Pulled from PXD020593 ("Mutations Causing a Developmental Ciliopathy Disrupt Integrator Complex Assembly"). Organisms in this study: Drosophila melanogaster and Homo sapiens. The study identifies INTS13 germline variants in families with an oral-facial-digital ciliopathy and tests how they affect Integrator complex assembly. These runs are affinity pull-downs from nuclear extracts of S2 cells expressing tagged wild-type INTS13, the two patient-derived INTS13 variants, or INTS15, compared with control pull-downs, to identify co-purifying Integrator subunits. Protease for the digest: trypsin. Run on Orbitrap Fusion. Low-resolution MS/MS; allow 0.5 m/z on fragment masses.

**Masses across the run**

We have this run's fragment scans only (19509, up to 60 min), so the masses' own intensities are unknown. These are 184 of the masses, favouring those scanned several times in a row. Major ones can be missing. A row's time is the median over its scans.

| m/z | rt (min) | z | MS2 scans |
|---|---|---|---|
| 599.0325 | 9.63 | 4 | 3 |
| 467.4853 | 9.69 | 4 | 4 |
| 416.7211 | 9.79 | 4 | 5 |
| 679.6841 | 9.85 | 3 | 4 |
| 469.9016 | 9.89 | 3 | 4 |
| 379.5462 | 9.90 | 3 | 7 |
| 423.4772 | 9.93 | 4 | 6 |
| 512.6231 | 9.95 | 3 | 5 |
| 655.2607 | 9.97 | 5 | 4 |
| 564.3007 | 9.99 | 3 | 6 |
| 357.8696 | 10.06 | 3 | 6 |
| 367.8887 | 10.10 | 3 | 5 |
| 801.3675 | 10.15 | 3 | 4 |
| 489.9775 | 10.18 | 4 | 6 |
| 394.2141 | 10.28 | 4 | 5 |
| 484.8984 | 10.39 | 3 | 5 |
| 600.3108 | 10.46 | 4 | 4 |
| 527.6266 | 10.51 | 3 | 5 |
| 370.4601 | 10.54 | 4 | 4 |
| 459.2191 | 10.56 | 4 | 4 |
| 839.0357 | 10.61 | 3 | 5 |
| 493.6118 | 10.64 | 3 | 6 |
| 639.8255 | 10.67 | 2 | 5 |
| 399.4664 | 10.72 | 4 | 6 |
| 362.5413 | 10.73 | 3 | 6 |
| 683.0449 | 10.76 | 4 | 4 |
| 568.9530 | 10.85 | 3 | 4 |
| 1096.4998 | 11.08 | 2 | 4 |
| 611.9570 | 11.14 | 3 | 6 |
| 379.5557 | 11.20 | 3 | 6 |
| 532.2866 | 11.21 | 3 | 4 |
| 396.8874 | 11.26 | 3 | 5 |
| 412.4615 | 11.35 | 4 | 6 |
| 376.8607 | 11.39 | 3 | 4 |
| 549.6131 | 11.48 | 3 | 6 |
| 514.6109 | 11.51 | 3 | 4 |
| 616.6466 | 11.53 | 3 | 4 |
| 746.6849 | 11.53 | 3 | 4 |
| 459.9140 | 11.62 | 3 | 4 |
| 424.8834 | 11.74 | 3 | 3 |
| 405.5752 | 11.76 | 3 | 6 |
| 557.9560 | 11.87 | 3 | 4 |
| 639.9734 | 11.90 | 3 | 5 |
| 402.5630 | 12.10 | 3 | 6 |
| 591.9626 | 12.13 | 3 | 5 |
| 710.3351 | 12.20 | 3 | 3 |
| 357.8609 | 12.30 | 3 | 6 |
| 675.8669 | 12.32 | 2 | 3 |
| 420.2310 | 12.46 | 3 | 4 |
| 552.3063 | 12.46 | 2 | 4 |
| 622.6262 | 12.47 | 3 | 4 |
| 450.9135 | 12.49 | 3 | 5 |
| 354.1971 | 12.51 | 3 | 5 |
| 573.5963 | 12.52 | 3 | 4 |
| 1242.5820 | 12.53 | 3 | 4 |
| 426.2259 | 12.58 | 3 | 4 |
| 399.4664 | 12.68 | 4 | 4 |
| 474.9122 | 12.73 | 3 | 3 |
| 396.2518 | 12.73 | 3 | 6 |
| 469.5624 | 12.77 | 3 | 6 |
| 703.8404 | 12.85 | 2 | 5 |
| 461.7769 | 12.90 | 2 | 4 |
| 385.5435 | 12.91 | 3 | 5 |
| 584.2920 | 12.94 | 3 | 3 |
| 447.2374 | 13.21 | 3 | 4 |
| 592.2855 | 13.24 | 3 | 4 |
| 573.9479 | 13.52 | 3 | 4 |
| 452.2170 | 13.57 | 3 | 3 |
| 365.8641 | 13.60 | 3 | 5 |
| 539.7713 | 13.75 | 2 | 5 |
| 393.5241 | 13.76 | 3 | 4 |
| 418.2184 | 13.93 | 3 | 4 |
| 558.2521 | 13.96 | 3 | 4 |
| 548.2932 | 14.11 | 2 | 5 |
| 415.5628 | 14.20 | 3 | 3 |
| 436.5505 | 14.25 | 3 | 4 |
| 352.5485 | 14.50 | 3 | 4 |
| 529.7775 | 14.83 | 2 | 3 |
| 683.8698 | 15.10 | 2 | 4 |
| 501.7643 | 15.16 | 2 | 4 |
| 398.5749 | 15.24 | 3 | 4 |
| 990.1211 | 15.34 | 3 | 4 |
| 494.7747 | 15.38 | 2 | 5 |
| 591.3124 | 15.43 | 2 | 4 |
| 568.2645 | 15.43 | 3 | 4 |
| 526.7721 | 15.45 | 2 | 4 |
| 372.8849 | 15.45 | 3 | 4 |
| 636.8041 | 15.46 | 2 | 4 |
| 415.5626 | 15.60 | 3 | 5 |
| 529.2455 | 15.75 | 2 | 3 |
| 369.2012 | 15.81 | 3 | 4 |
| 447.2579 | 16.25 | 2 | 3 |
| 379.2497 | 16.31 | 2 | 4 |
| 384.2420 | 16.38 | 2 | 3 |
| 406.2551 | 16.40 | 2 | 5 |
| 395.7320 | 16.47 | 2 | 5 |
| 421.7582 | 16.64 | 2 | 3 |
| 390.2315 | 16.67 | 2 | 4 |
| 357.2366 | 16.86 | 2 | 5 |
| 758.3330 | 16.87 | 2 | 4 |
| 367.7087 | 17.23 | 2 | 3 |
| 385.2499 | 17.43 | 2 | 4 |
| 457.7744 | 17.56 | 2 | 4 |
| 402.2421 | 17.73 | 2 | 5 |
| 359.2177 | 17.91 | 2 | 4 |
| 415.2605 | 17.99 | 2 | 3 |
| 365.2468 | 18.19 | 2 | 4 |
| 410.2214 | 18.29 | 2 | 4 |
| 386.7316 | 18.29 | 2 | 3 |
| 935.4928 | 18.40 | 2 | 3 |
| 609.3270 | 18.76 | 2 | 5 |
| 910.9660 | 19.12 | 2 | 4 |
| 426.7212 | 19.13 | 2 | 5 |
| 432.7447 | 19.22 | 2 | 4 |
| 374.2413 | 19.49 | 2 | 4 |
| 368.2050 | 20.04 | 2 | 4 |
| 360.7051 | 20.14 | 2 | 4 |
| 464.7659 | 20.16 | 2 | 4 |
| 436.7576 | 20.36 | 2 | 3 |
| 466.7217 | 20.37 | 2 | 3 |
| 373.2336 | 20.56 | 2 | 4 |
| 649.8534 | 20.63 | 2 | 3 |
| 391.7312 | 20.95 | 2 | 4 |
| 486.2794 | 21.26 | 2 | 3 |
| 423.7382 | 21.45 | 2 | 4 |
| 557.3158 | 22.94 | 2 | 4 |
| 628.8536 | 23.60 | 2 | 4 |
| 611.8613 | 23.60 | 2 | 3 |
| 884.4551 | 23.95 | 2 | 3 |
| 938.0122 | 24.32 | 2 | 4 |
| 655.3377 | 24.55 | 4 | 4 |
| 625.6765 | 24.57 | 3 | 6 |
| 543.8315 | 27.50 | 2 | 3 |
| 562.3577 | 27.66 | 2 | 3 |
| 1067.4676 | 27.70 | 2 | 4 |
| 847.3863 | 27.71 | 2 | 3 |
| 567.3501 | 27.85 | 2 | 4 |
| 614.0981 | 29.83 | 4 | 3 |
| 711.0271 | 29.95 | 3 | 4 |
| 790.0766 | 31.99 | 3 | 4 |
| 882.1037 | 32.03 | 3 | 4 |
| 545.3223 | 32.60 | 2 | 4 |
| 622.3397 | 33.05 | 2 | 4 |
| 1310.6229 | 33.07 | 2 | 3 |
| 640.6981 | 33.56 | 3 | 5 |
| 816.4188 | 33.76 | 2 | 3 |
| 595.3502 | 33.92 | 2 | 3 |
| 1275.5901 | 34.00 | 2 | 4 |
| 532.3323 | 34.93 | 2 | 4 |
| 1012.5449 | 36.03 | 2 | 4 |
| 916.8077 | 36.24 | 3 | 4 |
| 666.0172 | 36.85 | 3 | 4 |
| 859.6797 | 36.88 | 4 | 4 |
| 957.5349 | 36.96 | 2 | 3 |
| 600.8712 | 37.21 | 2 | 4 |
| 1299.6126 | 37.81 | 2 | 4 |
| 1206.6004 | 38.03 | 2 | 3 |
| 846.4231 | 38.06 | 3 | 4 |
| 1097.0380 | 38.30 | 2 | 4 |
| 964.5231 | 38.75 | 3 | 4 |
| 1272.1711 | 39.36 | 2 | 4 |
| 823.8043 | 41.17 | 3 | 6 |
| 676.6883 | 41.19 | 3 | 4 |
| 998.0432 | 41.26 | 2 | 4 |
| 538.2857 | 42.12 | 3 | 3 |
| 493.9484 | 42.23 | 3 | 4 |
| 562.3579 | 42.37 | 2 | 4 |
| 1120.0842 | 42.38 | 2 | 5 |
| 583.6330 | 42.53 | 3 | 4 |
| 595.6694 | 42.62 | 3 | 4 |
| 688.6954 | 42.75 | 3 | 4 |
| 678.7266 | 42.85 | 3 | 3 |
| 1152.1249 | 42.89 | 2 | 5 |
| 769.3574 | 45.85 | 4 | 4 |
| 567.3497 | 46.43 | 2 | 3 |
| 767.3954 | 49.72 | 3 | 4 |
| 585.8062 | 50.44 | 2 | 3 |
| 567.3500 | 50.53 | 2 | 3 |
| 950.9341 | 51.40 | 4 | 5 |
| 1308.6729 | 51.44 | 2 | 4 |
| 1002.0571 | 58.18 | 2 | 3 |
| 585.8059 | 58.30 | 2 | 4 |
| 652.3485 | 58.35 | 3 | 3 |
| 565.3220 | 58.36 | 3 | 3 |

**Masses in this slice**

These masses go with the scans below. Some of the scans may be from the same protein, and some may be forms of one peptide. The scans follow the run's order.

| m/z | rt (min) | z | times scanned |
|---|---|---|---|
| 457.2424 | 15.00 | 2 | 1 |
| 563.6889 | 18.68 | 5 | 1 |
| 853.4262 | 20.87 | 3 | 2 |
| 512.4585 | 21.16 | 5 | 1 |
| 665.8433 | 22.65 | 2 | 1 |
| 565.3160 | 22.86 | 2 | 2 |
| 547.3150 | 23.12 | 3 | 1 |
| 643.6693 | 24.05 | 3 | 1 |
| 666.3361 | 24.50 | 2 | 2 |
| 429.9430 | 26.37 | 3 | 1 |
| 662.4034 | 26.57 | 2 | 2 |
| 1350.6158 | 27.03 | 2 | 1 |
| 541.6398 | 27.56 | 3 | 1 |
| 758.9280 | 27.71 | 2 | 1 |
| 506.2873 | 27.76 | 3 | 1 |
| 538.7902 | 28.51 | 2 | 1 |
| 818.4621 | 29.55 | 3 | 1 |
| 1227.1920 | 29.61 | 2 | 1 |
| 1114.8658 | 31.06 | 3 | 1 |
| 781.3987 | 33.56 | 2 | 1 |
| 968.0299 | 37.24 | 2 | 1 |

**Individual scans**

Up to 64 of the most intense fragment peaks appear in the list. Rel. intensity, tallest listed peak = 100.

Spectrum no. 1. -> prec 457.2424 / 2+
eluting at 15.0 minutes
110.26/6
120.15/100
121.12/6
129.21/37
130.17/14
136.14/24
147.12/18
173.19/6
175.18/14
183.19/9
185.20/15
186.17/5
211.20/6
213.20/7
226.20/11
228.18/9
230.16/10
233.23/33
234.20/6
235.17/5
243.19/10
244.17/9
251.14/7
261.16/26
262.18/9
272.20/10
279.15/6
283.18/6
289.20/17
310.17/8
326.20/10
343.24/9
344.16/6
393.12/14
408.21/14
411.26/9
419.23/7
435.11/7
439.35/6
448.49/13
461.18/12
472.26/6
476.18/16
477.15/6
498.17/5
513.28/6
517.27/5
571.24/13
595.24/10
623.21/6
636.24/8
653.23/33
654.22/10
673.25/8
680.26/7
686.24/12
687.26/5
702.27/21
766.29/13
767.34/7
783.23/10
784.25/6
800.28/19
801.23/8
Interpreted peaks: y1 +K at 147.12; y2 +Y at 310.17; y3 +T at 411.26; y5 +NQ at 653.23; y6 +L at 766.29; b2 +FL at 261.16; y1-H2O at 129.21; y3-H2O at 393.12; y5-NH3 at 636.24; b2-H2O at 243.19; a2 at 233.23; parent-H2O++ at 448.49; immonium Y at 136.14; y5 isotope at 654.22
Possible peptides:
#1 FLNQTYK, 0.98

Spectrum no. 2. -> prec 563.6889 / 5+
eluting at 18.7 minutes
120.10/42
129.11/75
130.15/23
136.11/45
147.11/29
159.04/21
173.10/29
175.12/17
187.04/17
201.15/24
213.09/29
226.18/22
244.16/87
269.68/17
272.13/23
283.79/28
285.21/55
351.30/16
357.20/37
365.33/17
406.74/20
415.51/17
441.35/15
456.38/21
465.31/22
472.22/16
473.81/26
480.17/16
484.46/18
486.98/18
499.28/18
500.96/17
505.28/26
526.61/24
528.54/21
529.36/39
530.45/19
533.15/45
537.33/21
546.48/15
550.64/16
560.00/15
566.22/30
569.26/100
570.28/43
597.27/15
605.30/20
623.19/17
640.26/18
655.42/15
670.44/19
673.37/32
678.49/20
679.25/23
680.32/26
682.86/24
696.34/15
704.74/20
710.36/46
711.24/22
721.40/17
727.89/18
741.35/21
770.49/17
Interpreted peaks: y1 +K at 147.11; y2 +P at 244.16; y3 +L at 357.20; y4 +D at 472.22; y5 +P at 569.26; y5++ at 285.21; y12++ at 673.37; b6 at 566.22; b6++ at 283.79; b7++ +Y at 365.33; b9++ +TV at 465.31; b10++ +Q at 529.36; y2-H2O at 226.18; immonium Y at 136.11; y5 isotope at 570.28
Possible peptides:
#1 GAKN(+0.98)GHYTVQALDLHSHSQTVPDLPK, 0.95

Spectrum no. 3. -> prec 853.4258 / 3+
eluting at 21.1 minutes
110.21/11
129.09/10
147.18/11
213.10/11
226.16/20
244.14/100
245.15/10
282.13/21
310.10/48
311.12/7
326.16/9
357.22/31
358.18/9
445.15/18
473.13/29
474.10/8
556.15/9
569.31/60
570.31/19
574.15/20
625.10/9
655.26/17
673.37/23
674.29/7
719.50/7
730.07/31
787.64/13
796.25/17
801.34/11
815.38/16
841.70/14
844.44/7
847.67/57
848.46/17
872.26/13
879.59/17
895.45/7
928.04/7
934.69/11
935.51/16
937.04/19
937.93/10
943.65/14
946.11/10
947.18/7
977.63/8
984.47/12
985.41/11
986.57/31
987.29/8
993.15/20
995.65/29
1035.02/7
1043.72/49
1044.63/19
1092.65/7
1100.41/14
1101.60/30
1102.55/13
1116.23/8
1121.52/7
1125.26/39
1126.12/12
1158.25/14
Relative to scan 2, this peptide measures about 256.15 Da lighter. The peaks in common include scan 2's y1, y2, y3 and y5. Shifted by that mass: scan 2's b6 to 310.10 (b3 here).
Interpreted peaks: y1 +K at 147.18; y2 +P at 244.14; y3 +L at 357.22; y5 +PD at 569.31; y9 at 984.47; y10 +H at 1121.52; y13++ +LHS at 730.07; y16++ +ALD at 879.59; y17++ +Q at 943.65; y18++ +V at 993.15; y19++ +T at 1043.72; y20++ +Y at 1125.26; y21+++ +H at 796.25; y22+++ +G at 815.38; b3 +N(+0.98)GH at 310.10; b4 +Y at 473.13; b5 +T at 574.15; b7 +VQ at 801.34; b8 +A at 872.26; b10 +LD at 1100.41; b13++ +LHS at 719.50; b16++ +HSQ at 895.45; b17++ +T at 946.11; b18++ +V at 995.65; b20++ +PD at 1101.60; b21++ +L at 1158.25; y1-H2O at 129.09; y2-H2O at 226.16; y20-H2O++ at 1116.23; b5-H2O at 556.15; b6-H2O at 655.26; b17-H2O++ at 937.04; b18-H2O++ at 986.57; b20-H2O++ at 1092.65; a3 at 282.13; b6 or y12++ at 673.37; y14++ or b14++ at 787.64; parent-H2O+++ at 847.67; y3 isotope at 358.18; b4 isotope at 474.10; y5 isotope at 570.31
Possible peptides:
#1 N(+0.98)GHYTVQALDLHSHSQTVPDLPK, 0.98

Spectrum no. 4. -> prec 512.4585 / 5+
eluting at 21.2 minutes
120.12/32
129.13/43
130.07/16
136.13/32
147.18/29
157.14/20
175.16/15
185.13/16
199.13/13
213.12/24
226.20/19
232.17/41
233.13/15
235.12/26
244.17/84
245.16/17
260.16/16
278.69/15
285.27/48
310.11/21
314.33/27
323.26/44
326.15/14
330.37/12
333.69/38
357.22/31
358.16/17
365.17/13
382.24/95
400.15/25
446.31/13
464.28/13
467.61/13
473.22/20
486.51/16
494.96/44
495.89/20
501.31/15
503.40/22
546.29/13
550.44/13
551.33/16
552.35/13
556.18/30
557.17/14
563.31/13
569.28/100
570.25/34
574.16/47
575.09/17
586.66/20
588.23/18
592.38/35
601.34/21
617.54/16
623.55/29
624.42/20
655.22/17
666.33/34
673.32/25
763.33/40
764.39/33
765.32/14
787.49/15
Same neutral mass as scan 3, in a different charge state and at about the same time. Recurring here: scan 3's b3, b4, b5, y1, y2, y3 and y5.
Interpreted peaks: y1 +K at 147.18; y2 +P at 244.17; y3 +L at 357.22; y5 +PD at 569.28; y5++ at 285.27; y14++ at 787.49; b3 +N(+0.98)GH at 310.11; b4 +Y at 473.22; b5 +T at 574.16; y1-H2O at 129.13; b5-H2O at 556.18; b6 or y12++ at 673.32; immonium Y at 136.13; y5 isotope at 570.25; b5 isotope at 575.09
Possible peptides:
#1 N(+0.98)GHYTVQALDLHSHSQTVPDLPK, 0.95

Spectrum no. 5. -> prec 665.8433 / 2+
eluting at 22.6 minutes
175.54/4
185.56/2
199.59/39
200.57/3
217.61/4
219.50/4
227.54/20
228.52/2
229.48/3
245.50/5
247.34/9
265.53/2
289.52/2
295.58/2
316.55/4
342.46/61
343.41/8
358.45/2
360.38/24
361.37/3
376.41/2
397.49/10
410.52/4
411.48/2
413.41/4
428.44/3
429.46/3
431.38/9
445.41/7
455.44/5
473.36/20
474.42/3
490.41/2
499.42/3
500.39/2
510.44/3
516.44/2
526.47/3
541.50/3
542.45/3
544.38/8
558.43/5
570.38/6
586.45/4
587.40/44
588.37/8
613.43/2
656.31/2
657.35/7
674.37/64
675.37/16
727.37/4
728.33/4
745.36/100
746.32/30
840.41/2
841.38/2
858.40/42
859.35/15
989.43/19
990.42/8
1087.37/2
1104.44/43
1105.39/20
Interpreted peaks: y3 +SNR at 376.41; y4 +N at 490.41; y5 +P at 587.40; y6 +S at 674.37; y7 +A at 745.36; y8 +L at 858.40; y9 +M at 989.43; y10 +D at 1104.44; b3 +LLD at 342.46; b4 +M at 473.36; b5 +L at 586.45; y5-NH3 at 570.38; y6-H2O at 656.31; y8-H2O at 840.41; b4-H2O at 455.44; a4 at 445.41; a5 at 558.43; b4 isotope at 474.42; y5 isotope at 588.37; y6 isotope at 675.37; y7 isotope at 746.32; y8 isotope at 859.35; y9 isotope at 990.42; y10 isotope at 1105.39
Possible peptides:
#1 LLDMLASPNSNR, 0.99

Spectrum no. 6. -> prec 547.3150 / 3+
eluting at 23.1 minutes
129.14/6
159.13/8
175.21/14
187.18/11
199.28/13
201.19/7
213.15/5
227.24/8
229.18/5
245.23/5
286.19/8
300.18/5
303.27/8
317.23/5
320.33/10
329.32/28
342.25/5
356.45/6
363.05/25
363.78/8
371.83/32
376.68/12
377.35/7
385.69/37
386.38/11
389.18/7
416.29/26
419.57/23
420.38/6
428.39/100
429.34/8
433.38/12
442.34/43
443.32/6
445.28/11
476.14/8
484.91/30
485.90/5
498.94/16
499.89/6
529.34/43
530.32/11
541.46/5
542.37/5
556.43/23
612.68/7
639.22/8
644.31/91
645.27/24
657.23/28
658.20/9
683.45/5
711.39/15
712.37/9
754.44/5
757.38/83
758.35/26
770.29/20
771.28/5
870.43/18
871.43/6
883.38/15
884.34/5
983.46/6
Interpreted peaks: y3 +IQR at 416.29; y4 +I at 529.34; y5 +D at 644.31; y6 +L at 757.38; y7 +L at 870.43; y8 +L at 983.46; b2++ +C(+57.02)R at 159.13; b3 +K at 445.28; b5 +PD at 657.23; b5++ at 329.32; b6 +L at 770.29; b6++ at 385.69; b7 +L at 883.38; b7++ at 442.34; b8++ +L at 498.94; b9++ +D at 556.43; b10++ +I at 612.68; b5-H2O at 639.22; b6-H2O++ at 376.68; b7-H2O++ at 433.38; y4 isotope at 530.32; y5 isotope at 645.27; b5 isotope at 658.20; y6 isotope at 758.35; b6 isotope at 771.28; y7 isotope at 871.43; b7 isotope at 884.34
Possible peptides:
#1 C(+57.02)RKPDLLLDIIQR, 0.99

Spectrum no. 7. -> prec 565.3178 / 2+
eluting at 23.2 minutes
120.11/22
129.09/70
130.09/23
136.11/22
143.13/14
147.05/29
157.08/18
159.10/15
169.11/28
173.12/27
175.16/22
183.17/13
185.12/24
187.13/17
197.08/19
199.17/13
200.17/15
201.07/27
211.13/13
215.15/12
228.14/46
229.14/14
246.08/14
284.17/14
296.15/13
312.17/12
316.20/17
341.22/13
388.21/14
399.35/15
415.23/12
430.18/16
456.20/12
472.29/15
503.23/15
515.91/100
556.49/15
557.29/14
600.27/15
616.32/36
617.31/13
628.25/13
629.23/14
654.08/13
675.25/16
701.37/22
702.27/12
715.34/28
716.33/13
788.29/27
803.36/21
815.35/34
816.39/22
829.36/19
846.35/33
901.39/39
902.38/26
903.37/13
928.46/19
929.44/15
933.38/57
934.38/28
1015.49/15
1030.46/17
Interpreted peaks: y1 +K at 147.05; y3 +QL at 388.21; y4 +D at 503.23; y5 +L at 616.32; y6 +V at 715.34; y7 +M at 846.35; y8 +S at 933.38; y9 +P at 1030.46; y9++ at 515.91; b2 +VP at 197.08; b3 +S at 284.17; y1-H2O at 129.09; y7-NH3 at 829.36; a2 at 169.11; parent-H2O++ at 556.49; y5 isotope at 617.31; y6 isotope at 716.33; y8 isotope at 934.38
Possible peptides:
#1 VPSMVLDQLK, 0.99

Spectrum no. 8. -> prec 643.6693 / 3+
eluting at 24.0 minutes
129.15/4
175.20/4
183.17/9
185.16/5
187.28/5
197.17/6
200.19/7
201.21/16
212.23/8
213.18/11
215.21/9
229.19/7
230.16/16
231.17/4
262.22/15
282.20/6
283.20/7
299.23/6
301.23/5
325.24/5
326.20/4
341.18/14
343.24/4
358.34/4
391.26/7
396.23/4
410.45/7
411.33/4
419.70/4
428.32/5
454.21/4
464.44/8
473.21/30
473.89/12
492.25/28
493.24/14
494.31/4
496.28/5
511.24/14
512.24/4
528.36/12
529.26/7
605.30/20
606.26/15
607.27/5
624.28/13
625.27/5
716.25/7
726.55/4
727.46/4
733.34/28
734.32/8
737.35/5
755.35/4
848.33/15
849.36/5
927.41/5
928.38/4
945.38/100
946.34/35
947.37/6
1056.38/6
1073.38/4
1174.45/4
Interpreted peaks: y1 +R at 175.20; y2 +S at 262.22; y3 +E at 391.26; y4 +T at 492.25; y5 +L at 605.30; y6 +Q at 733.34; y7 +D at 848.33; y8 +P at 945.38; y8++ at 473.21; y9 +Q at 1073.38; y10 +T at 1174.45; b2 +EV at 229.19; b4 +AQ at 428.32; b7 +TIL at 755.35; y8-H2O++ at 464.44; y9-H2O++ at 528.36; b3-H2O at 282.20; b5-H2O at 511.24; b6-H2O at 624.28; b7-H2O at 737.35; a2 at 201.21; y6 isotope at 734.32; y7 isotope at 849.36; y8 isotope at 946.34
Possible peptides:
#1 EVAQTILTQPDQLTESR, 0.99

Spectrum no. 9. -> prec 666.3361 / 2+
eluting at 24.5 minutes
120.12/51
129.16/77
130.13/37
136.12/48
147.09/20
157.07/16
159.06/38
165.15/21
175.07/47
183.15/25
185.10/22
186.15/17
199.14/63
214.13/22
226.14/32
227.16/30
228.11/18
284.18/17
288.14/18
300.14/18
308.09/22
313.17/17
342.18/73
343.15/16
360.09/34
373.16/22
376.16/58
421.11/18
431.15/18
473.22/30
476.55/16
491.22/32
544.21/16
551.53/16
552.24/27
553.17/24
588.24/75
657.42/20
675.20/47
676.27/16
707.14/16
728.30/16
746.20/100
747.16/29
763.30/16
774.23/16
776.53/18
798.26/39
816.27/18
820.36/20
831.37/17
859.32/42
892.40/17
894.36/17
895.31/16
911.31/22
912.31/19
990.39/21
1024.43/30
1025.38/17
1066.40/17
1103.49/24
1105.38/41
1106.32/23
Relative to scan 5, this peptide measures about 0.99 Da heavier. Recurring here: that scan's b3, b4 and y3.
Interpreted peaks: y1 +R at 175.07; y3 +SN at 376.16; y4 +N(+0.98) at 491.22; y5 +P at 588.24; y6 +S at 675.20; y7 +A at 746.20; y8 +L at 859.32; y9 +M at 990.39; y10 +D at 1105.38; b3 +LLD at 342.18; b4 +M at 473.22; y1-H2O at 157.07; y7-H2O at 728.30; a2 at 199.14; y6 isotope at 676.27; y7 isotope at 747.16; y10 isotope at 1106.32
Possible peptides:
#1 LLDMLASPN(+0.98)SNR, 0.80
#2 LLDMLASPNSN(+0.98)R, 0.20
The fragments leave the site open.

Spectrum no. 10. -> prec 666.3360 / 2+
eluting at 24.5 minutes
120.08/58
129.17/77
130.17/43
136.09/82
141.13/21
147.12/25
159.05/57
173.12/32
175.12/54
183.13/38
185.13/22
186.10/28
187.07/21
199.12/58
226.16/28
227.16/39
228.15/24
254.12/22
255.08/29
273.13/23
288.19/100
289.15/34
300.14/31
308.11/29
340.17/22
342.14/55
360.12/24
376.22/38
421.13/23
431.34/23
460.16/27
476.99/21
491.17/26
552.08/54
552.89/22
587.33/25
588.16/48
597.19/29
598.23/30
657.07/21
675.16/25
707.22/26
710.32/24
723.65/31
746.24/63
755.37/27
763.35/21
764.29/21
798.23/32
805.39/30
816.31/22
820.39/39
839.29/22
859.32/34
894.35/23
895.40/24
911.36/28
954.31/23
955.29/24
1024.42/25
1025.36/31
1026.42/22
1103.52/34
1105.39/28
Interpreted peaks: y1 +R at 175.12; y2 +N at 289.15; y3 +S at 376.22; y4 +N(+0.98) at 491.17; y5 +P at 588.16; y6 +S at 675.16; y7 +A at 746.24; y8 +L at 859.32; y10 +DM at 1105.39; b2 +LL at 227.16; b3 +D at 342.14; a2 at 199.12
Possible peptides:
#1 LLDMLASPN(+0.98)SNR, 0.85
#2 LLDMLASPNSN(+0.98)R, 0.15
The fragments leave the site open.

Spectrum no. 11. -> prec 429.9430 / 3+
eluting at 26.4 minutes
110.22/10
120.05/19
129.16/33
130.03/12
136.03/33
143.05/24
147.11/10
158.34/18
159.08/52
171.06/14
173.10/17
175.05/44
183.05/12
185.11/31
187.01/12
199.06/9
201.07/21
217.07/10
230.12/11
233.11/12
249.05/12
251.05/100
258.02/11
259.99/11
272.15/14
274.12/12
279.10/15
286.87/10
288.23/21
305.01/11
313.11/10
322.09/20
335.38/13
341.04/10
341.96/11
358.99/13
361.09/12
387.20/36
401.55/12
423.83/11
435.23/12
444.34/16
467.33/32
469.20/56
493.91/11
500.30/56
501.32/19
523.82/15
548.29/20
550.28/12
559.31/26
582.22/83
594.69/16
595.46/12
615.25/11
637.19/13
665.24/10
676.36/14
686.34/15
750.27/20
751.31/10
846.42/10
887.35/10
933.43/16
Interpreted peaks: y1 +R at 175.05; y2 +F at 322.09; y3 +I at 435.23; y4 +I at 548.29; y5 +K at 676.36; y7 +GL at 846.42; y8 +S at 933.43; y8++ at 467.33; y9++ +L at 523.82; y10++ +A at 559.31; b2 +VA at 171.06; a2 at 143.05; immonium F at 120.05
Possible peptides:
#1 VAALSGLKIIFR, 0.99

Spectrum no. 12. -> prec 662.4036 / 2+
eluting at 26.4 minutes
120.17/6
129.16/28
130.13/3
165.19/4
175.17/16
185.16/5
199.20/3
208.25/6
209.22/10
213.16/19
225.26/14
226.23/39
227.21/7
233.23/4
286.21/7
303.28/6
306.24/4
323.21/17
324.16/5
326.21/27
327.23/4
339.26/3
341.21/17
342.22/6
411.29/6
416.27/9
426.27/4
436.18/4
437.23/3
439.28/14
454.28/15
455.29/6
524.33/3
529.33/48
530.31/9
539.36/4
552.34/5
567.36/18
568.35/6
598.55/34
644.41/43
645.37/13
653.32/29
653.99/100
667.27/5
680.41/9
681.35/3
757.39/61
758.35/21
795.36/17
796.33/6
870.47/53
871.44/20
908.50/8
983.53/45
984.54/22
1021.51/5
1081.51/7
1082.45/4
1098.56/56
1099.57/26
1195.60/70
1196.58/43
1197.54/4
Relative to scan 6, the neutral mass is about 316.13 Da lighter. Recurring here: scan 6's y3, y4, y5, y6, y7 and y8. Shifted by that mass: scan 6's b5 to 341.21 (b3 here), b6 to 454.28 (b4 here), b7 to 567.36 (b5 here).
Interpreted peaks: y1 +R at 175.17; y2 +Q at 303.28; y3 +I at 416.27; y4 +I at 529.33; y5 +D at 644.41; y6 +L at 757.39; y7 +L at 870.47; y8 +L at 983.53; y9 +D at 1098.56; y10 +P at 1195.60; y10++ at 598.55; b2 +KP at 226.23; b3 +D at 341.21; b4 +L at 454.28; b5 +L at 567.36; b6 +L at 680.41; b7 +D at 795.36; b8 +I at 908.50; b9 +I at 1021.51; y2-NH3 at 286.21; y9-NH3 at 1081.51; b2-H2O at 208.25; b2-NH3 at 209.22; b3-H2O at 323.21; b4-H2O at 436.18; a4 at 426.27; a5 at 539.36; parent-H2O++ at 653.32; b4 isotope at 455.29; y4 isotope at 530.31; b5 isotope at 568.35; y5 isotope at 645.37; b6 isotope at 681.35; y6 isotope at 758.35; b7 isotope at 796.33; y7 isotope at 871.44; y8 isotope at 984.54; y9-NH3 isotope at 1082.45; y9 isotope at 1099.57; y10 isotope at 1196.58
Possible peptides:
#1 KPDLLLDIIQR, 0.99

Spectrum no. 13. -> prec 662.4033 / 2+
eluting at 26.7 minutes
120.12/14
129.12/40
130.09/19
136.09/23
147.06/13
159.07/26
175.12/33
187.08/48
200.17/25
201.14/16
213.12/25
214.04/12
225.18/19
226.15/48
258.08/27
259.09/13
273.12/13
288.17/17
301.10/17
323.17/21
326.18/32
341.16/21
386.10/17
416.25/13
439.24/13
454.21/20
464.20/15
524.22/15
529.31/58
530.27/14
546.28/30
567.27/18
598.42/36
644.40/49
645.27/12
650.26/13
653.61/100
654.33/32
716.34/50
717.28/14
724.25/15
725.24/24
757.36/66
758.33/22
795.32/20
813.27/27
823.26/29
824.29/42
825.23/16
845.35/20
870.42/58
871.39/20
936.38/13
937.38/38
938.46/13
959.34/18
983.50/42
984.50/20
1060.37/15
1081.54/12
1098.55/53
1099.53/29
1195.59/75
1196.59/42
Same precursor as scan 12 and at about the same time. The peaks in common include that scan's y4, y5, y6, y7, y8, y9, y10 and y10++.
Interpreted peaks: y1 +R at 175.12; y3 +IQ at 416.25; y4 +I at 529.31; y5 +D at 644.40; y6 +L at 757.36; y7 +L at 870.42; y8 +L at 983.50; y9 +D at 1098.55; y10 +P at 1195.59; y10++ at 598.42; b2 +KP at 226.15; b3 +D at 341.16; b4 +L at 454.21; b5 +L at 567.27; b7 +LD at 795.32; y9-NH3 at 1081.54; parent-H2O++ at 653.61; parent-NH3++ at 654.33; y4 isotope at 530.27; y5 isotope at 645.27; y6 isotope at 758.33; y7 isotope at 871.39; y8 isotope at 984.50; y9 isotope at 1099.53; y10 isotope at 1196.59
Possible peptides:
#1 KPDLLLDIIQR, 0.99

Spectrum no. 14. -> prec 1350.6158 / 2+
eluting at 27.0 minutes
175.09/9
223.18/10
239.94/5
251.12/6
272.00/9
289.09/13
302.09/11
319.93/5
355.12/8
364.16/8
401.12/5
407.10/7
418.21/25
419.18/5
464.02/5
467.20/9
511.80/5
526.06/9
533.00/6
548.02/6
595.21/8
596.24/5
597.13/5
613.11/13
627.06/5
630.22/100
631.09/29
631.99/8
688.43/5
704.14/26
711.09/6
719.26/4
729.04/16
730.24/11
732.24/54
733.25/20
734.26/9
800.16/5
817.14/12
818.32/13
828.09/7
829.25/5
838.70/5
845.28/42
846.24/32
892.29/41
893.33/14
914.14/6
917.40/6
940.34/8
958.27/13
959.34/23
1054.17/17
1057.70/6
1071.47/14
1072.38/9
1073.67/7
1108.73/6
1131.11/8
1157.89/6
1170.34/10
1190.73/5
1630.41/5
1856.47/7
Interpreted peaks: y1 +R at 175.09; y2 +N at 289.09; y3 +E at 418.21; y4 +D at 533.00; y5 +P at 630.22; y7 +YV at 892.29; y9 +YD at 1170.34; b3 +STM at 319.93; b4 +F at 467.20; b5 +Q at 595.21; b6 +H at 732.24; b7 +I at 845.28; b8 +I at 958.27; b9 +I at 1071.47; y2-NH3 at 272.00; y3-NH3 at 401.12; y5-NH3 at 613.11; b3-H2O at 302.09; b8-H2O at 940.34; a6 at 704.14; y3 isotope at 419.18; y5 isotope at 631.09; b6 isotope at 733.25; y7 isotope at 893.33; b9 isotope at 1072.38
Possible peptides:
#1 STMFQHIIISQEDYDYVPDENR, 0.99

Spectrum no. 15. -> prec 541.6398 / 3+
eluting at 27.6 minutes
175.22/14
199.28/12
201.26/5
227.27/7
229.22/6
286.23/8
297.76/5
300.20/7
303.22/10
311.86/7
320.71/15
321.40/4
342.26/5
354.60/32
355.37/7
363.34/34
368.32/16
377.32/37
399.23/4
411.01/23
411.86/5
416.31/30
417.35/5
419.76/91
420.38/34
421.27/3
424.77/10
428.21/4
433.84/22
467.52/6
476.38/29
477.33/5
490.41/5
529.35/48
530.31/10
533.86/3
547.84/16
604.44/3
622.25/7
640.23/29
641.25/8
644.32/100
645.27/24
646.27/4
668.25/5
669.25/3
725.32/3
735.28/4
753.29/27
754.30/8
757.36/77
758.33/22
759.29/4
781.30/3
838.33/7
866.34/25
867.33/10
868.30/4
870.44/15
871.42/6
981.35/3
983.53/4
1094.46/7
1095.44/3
Compared with scan 6, this peptide measures about 17.03 Da lighter. The peaks in common include scan 6's y3, y4, y5, y6, y7 and y8. Moved by the same mass, divided by the ion's charge: scan 6's b3 to 428.21, b5 to 640.23, b5++ to 320.71, b6 to 753.29, b6++ to 377.32.
Interpreted peaks: y1 +R at 175.22; y2 +Q at 303.22; y3 +I at 416.31; y4 +I at 529.35; y5 +D at 644.32; y6 +L at 757.36; y7 +L at 870.44; y8 +L at 983.53; b2 +C(+39.99)R at 300.20; b3 +K at 428.21; b5 +PD at 640.23; b5++ at 320.71; b6 +L at 753.29; b6++ at 377.32; b7 +L at 866.34; b7++ at 433.84; b8++ +L at 490.41; b9 +D at 1094.46; b9++ at 547.84; b10++ +I at 604.44; y2-NH3 at 286.23; y3-NH3 at 399.23; b3-NH3 at 411.01; b5-H2O at 622.25; b6-H2O at 735.28; b6-H2O++ at 368.32; b7-H2O++ at 424.77; b3-NH3 isotope at 411.86; y3 isotope at 417.35; y4 isotope at 530.31; b5 isotope at 641.25; y5 isotope at 645.27; b6 isotope at 754.30; y6 isotope at 758.33; b7 isotope at 867.33; y7 isotope at 871.42; b9 isotope at 1095.44
Possible peptides:
#1 C(+39.99)RKPDLLLDIIQR, 0.75

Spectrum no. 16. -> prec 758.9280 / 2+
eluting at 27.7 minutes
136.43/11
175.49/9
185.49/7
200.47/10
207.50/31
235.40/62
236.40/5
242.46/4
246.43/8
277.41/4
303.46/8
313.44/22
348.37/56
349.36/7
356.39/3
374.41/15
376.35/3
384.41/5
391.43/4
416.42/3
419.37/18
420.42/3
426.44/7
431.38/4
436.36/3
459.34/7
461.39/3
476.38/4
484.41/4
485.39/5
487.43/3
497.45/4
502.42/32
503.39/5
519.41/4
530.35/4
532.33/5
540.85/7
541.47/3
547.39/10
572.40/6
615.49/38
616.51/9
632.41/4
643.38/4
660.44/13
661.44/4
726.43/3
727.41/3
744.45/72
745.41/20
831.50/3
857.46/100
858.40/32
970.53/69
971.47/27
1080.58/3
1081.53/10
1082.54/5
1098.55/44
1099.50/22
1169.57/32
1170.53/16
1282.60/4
Interpreted peaks: y1 +R at 175.49; y2 +A at 246.43; y3 +Q at 374.41; y4 +Q at 502.42; y5 +I at 615.49; y6 +E at 744.45; y7 +I at 857.46; y8 +L at 970.53; y9 +Q at 1098.55; y10 +A at 1169.57; b2 +AY at 235.40; b3 +L at 348.37; b4 +A at 419.37; b5 +Q at 547.39; b6 +L at 660.44; y3-H2O at 356.39; y4-H2O at 484.41; y4-NH3 at 485.39; y6-H2O at 726.43; y9-H2O at 1080.58; b5-NH3 at 530.35; b6-NH3 at 643.38; a2 at 207.50; a4 at 391.43; a5 at 519.41; immonium Y at 136.43; b4 isotope at 420.42; y4 isotope at 503.39; y5 isotope at 616.51; b6 isotope at 661.44; y6 isotope at 745.41; y7 isotope at 858.40; y8 isotope at 971.47; y9 isotope at 1099.50; y10 isotope at 1170.53
Possible peptides:
#1 AYLAQLIEIQQAR, 0.99

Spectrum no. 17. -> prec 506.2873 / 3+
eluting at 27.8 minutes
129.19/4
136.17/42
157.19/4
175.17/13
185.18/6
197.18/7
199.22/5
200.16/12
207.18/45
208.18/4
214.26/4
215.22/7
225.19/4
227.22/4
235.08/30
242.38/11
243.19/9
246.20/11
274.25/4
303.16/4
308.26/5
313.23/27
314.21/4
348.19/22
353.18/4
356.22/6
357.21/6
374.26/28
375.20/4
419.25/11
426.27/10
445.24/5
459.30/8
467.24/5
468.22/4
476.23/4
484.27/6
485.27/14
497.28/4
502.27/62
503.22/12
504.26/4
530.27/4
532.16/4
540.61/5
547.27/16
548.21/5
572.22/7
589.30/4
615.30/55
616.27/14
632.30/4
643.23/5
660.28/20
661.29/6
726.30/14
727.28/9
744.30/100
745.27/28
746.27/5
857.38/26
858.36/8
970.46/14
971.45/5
The same neutral mass as scan 16, in a different charge state and at about the same time. Recurring here: that scan's y1, y2, y3, y4, y5, y6, y7 and y8.
Interpreted peaks: y1 +R at 175.17; y2 +A at 246.20; y3 +Q at 374.26; y4 +Q at 502.27; y5 +I at 615.30; y5++ at 308.26; y6 +E at 744.30; y7 +I at 857.38; y8 +L at 970.46; b2 +AY at 235.08; b3 +L at 348.19; b4 +A at 419.25; b5 +Q at 547.27; b6 +L at 660.28; y1-H2O at 157.19; y3-H2O at 356.22; y4-H2O at 484.27; y4-NH3 at 485.27; b5-NH3 at 530.27; a2 at 207.18; immonium Y at 136.17; y3 isotope at 375.20; y4 isotope at 503.22; b5 isotope at 548.21; y5 isotope at 616.27; b6 isotope at 661.29; y6 isotope at 745.27; y7 isotope at 858.36; y8 isotope at 971.45
Possible peptides:
#1 AYLAQLIEIQQAR, 0.99

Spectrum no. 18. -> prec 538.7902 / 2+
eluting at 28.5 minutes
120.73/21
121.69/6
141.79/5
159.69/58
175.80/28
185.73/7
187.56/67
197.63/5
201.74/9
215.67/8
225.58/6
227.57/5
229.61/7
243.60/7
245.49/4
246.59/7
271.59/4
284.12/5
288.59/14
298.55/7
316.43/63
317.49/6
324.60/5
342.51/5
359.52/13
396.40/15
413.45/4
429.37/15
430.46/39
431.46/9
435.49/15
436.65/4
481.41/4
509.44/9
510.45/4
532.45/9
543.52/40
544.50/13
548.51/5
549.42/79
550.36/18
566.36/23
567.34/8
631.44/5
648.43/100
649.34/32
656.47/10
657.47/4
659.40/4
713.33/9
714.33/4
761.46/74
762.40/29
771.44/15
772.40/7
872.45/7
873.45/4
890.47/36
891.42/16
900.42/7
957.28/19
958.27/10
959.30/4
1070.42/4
Interpreted peaks: y2 +LR at 288.59; y3 +F at 435.49; y4 +N at 549.42; y5 +V at 648.43; y6 +L at 761.46; y7 +E at 890.47; y8++ +A at 481.41; b3 +DAE at 316.43; b4 +L at 429.37; y4-NH3 at 532.45; y5-NH3 at 631.44; b7-H2O at 771.44; y3 isotope at 436.65; y4 isotope at 550.36; y5 isotope at 649.34; y6 isotope at 762.40; y7 isotope at 891.42
Possible peptides:
#1 DAELVNFLR, 0.99

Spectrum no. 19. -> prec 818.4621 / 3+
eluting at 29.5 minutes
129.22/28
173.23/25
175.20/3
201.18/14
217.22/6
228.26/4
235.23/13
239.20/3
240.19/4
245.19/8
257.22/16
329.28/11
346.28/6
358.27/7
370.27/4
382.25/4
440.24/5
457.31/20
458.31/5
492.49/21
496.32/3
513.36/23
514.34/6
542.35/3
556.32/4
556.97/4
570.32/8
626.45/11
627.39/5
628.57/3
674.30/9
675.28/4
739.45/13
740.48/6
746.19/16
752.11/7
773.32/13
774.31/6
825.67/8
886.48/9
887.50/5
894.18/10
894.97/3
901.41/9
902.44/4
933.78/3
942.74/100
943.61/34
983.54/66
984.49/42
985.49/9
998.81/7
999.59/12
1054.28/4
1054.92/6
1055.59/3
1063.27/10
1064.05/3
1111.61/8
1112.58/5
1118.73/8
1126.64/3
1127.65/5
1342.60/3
Interpreted peaks: y1 +R at 175.20; y4 +PQL at 513.36; y4++ at 257.22; y5 +I at 626.45; y6 +I at 739.45; y6++ at 370.27; y7 +F at 886.48; y8 +P at 983.54; y8++ at 492.49; y9 +K at 1111.61; y13++ at 825.67; y14++ +H at 894.18; y15++ +P at 942.74; y17++ +QI at 1063.27; b2 +SL at 201.18; b3 +Q at 329.28; b4 +Q at 457.31; b5 +I at 570.32; b11 at 1342.60; y4-NH3 at 496.32; y17-H2O++ at 1054.28; b4-NH3 at 440.24; a2 at 173.23; a5 at 542.35; b4 isotope at 458.31; y4 isotope at 514.34; y5 isotope at 627.39; y6 isotope at 740.48; y7 isotope at 887.50; y8 isotope at 984.49; y9 isotope at 1112.58
Possible peptides:
#1 SLQQIPHFYEVKPFIIPQLR, 0.99

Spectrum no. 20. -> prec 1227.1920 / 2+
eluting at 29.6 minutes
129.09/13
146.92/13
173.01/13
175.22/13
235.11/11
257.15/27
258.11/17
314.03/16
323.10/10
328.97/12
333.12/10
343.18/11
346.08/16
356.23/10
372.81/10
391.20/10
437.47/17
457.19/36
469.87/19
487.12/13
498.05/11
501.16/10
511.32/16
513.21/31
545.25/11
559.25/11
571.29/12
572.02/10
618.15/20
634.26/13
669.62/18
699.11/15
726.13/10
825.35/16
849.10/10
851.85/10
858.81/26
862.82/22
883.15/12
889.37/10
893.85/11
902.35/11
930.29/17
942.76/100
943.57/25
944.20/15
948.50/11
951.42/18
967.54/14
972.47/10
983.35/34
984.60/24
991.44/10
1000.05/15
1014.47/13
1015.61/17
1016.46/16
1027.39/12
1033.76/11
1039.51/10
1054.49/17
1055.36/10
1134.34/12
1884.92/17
The same neutral mass as scan 19, in a different charge state and at about the same time. The peaks in common include that scan's b3, b4, y1, y4, y8, y13++, y14++ and y15++.
Interpreted peaks: y1 +R at 175.22; y4 +PQL at 513.21; y8 at 983.35; y13++ at 825.35; y14++ +H at 893.85; y15++ +P at 942.76; b3 +SLQ at 328.97; b4 +Q at 457.19; b8 at 951.42; a2 at 173.01
Possible peptides:
#1 SLQQIPHFYEVKPFIIPQLR, 0.90

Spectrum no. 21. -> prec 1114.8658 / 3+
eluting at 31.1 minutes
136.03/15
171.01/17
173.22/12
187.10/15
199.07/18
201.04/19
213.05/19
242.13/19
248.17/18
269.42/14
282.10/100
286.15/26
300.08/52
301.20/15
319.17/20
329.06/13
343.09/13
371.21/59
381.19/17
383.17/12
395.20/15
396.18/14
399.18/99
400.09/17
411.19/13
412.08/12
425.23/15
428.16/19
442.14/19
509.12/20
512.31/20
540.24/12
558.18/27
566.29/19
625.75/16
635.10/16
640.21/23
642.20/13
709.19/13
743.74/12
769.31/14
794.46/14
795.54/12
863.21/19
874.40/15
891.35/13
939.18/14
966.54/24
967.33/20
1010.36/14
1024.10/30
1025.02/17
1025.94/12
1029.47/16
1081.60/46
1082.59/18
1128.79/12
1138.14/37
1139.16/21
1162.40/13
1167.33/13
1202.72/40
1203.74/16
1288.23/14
Interpreted peaks: y2 +TK at 248.17; y3 +A at 319.17; y7 at 794.46; y8 +P at 891.35; y10 +DR at 1162.40; y17++ at 966.54; y18++ +D at 1024.10; y19++ +D at 1081.60; y20++ +I at 1138.14; y21++ +E at 1202.72; b2 +IS at 201.04; b3 +V at 300.08; b4 +V at 399.18; b5 +I at 512.31; b7 +QE at 769.31; y8-NH3 at 874.40; y9-H2O at 1029.47; b3-H2O at 282.10; b4-H2O at 381.19; a4 at 371.21; immonium Y at 136.03; b4 isotope at 400.09
Possible peptides:
#1 ISVVIQEAVEIDDYDSSDSDDRPTNFLATK, 0.99

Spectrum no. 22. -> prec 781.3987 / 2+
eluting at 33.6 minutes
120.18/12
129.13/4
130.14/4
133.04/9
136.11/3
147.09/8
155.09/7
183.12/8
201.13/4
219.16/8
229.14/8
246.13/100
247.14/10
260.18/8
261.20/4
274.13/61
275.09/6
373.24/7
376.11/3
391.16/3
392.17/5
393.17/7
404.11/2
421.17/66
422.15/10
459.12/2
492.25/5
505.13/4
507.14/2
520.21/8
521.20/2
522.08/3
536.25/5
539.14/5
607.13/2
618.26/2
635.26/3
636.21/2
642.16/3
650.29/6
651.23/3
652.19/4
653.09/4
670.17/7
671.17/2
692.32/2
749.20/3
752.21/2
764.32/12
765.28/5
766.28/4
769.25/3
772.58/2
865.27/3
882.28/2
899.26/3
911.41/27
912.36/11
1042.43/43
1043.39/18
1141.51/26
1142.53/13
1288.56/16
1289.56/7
Interpreted peaks: y1 +K at 147.09; y2 +I at 260.18; y3 +I at 373.24; y4 +Y at 536.25; y5 +N at 650.29; y6 +N at 764.32; y7 +F at 911.41; y8 +M at 1042.43; y9 +V at 1141.51; y10 +F at 1288.56; b2 +C(+57.02)L at 274.13; b3 +F at 421.17; b4 +V at 520.21; b5 +M at 651.23; y1-H2O at 129.13; a1 at 133.04; a2 at 246.13; a3 at 393.17; a4 at 492.25; immonium F at 120.18; immonium Y at 136.11; b3 isotope at 422.15; b4 isotope at 521.20; y6 isotope at 765.28; y8 isotope at 1043.39; y9 isotope at 1142.53; y10 isotope at 1289.56
Possible peptides:
#1 C(+57.02)LFVMFNNYIIK, 0.99

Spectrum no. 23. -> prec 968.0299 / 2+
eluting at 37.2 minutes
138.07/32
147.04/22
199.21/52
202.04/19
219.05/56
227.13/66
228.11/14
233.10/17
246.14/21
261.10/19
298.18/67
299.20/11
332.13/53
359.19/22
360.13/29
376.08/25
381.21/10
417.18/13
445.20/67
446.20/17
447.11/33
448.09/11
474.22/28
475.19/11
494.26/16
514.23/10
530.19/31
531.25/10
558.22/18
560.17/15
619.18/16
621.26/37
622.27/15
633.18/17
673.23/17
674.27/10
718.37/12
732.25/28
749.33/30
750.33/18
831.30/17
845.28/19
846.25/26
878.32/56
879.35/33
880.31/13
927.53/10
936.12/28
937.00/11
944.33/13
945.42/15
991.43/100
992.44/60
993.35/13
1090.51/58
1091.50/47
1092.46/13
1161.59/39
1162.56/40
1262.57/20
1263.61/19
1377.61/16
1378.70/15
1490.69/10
Interpreted peaks: y1 +K at 147.04; y2 +V at 246.14; y3 +L at 359.19; y4 +D at 474.22; y5 +F at 621.26; y6 +Q at 749.33; y7 +E at 878.32; y8 +L at 991.43; y9 +V at 1090.51; y10 +A at 1161.59; y11 +T at 1262.57; y12 +D at 1377.61; y13 +L at 1490.69; b2 +LL at 227.13; b3 +A at 298.18; b4 +M(+15.99) at 445.20; b5 +L at 558.22; b6 +D at 673.23; b8 +TA at 845.28; b9 +V at 944.33; y6-NH3 at 732.25; a2 at 199.21; a4 at 417.18; b4 isotope at 446.20; y4 isotope at 475.19; y5 isotope at 622.27; y6 isotope at 750.33; y7 isotope at 879.35; y8 isotope at 992.44; y9 isotope at 1091.50; y11 isotope at 1263.61; y12 isotope at 1378.70
Possible peptides:
#1 LLAM(+15.99)LDTAVLEQFDLVK, 0.99

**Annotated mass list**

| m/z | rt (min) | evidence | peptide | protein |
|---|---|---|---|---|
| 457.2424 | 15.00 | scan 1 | FLNQTYK | IntS1 |
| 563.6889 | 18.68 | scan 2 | GAKN(+0.98)GHYTVQALDLHSHSQTVPDLPK | IntS1 |
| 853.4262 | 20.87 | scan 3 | N(+0.98)GHYTVQALDLHSHSQTVPDLPK | IntS1 |
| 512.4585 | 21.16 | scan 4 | N(+0.98)GHYTVQALDLHSHSQTVPDLPK | IntS1 |
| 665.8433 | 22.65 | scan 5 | LLDMLASPNSNR | IntS1 |
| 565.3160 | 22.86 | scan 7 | VPSMVLDQLK | IntS1 |
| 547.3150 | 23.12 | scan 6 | C(+57.02)RKPDLLLDIIQR | IntS1 |
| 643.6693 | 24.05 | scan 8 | EVAQTILTQPDQLTESR | IntS1 |
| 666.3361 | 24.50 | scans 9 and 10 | LLDMLASPN(+0.98)SNR (site uncertain) | IntS1 |
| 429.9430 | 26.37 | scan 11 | VAALSGLKIIFR | IntS1 |
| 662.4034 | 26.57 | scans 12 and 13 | KPDLLLDIIQR | IntS1 |
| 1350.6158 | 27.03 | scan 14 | STMFQHIIISQEDYDYVPDENR | IntS1 |
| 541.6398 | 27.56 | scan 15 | C(+39.99)RKPDLLLDIIQR (uncertain) | IntS1, if the peptide is right |
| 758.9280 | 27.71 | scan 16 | AYLAQLIEIQQAR | IntS1 |
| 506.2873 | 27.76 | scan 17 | AYLAQLIEIQQAR | IntS1 |
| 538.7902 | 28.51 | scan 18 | DAELVNFLR | IntS1 |
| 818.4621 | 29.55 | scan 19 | SLQQIPHFYEVKPFIIPQLR | IntS1 |
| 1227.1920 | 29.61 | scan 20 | SLQQIPHFYEVKPFIIPQLR | IntS1 |
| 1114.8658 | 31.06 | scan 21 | ISVVIQEAVEIDDYDSSDSDDRPTNFLATK | IntS1 |
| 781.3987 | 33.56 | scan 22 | C(+57.02)LFVMFNNYIIK | IntS1 |
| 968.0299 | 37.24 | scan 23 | LLAM(+15.99)LDTAVLEQFDLVK | IntS1 |

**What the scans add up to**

- Scans 1, 2, 3, 4, 5, 6, 7, 8, 9, 10, 11, 12, 13, 14, 16, 17, 18, 19, 20, 21, 22 and 23: 16 peptides of Integrator complex subunit 1 (IntS1, Q9W1C5, Drosophila melanogaster). These scans cover residues 815-831, 839-851, 898-906, 939-950, 963-982, 1028-1049, 1055-1066, 1193-1209, 1216-1301 and 1311-1322 of its 2053 residues. Scan 15 may belong here too.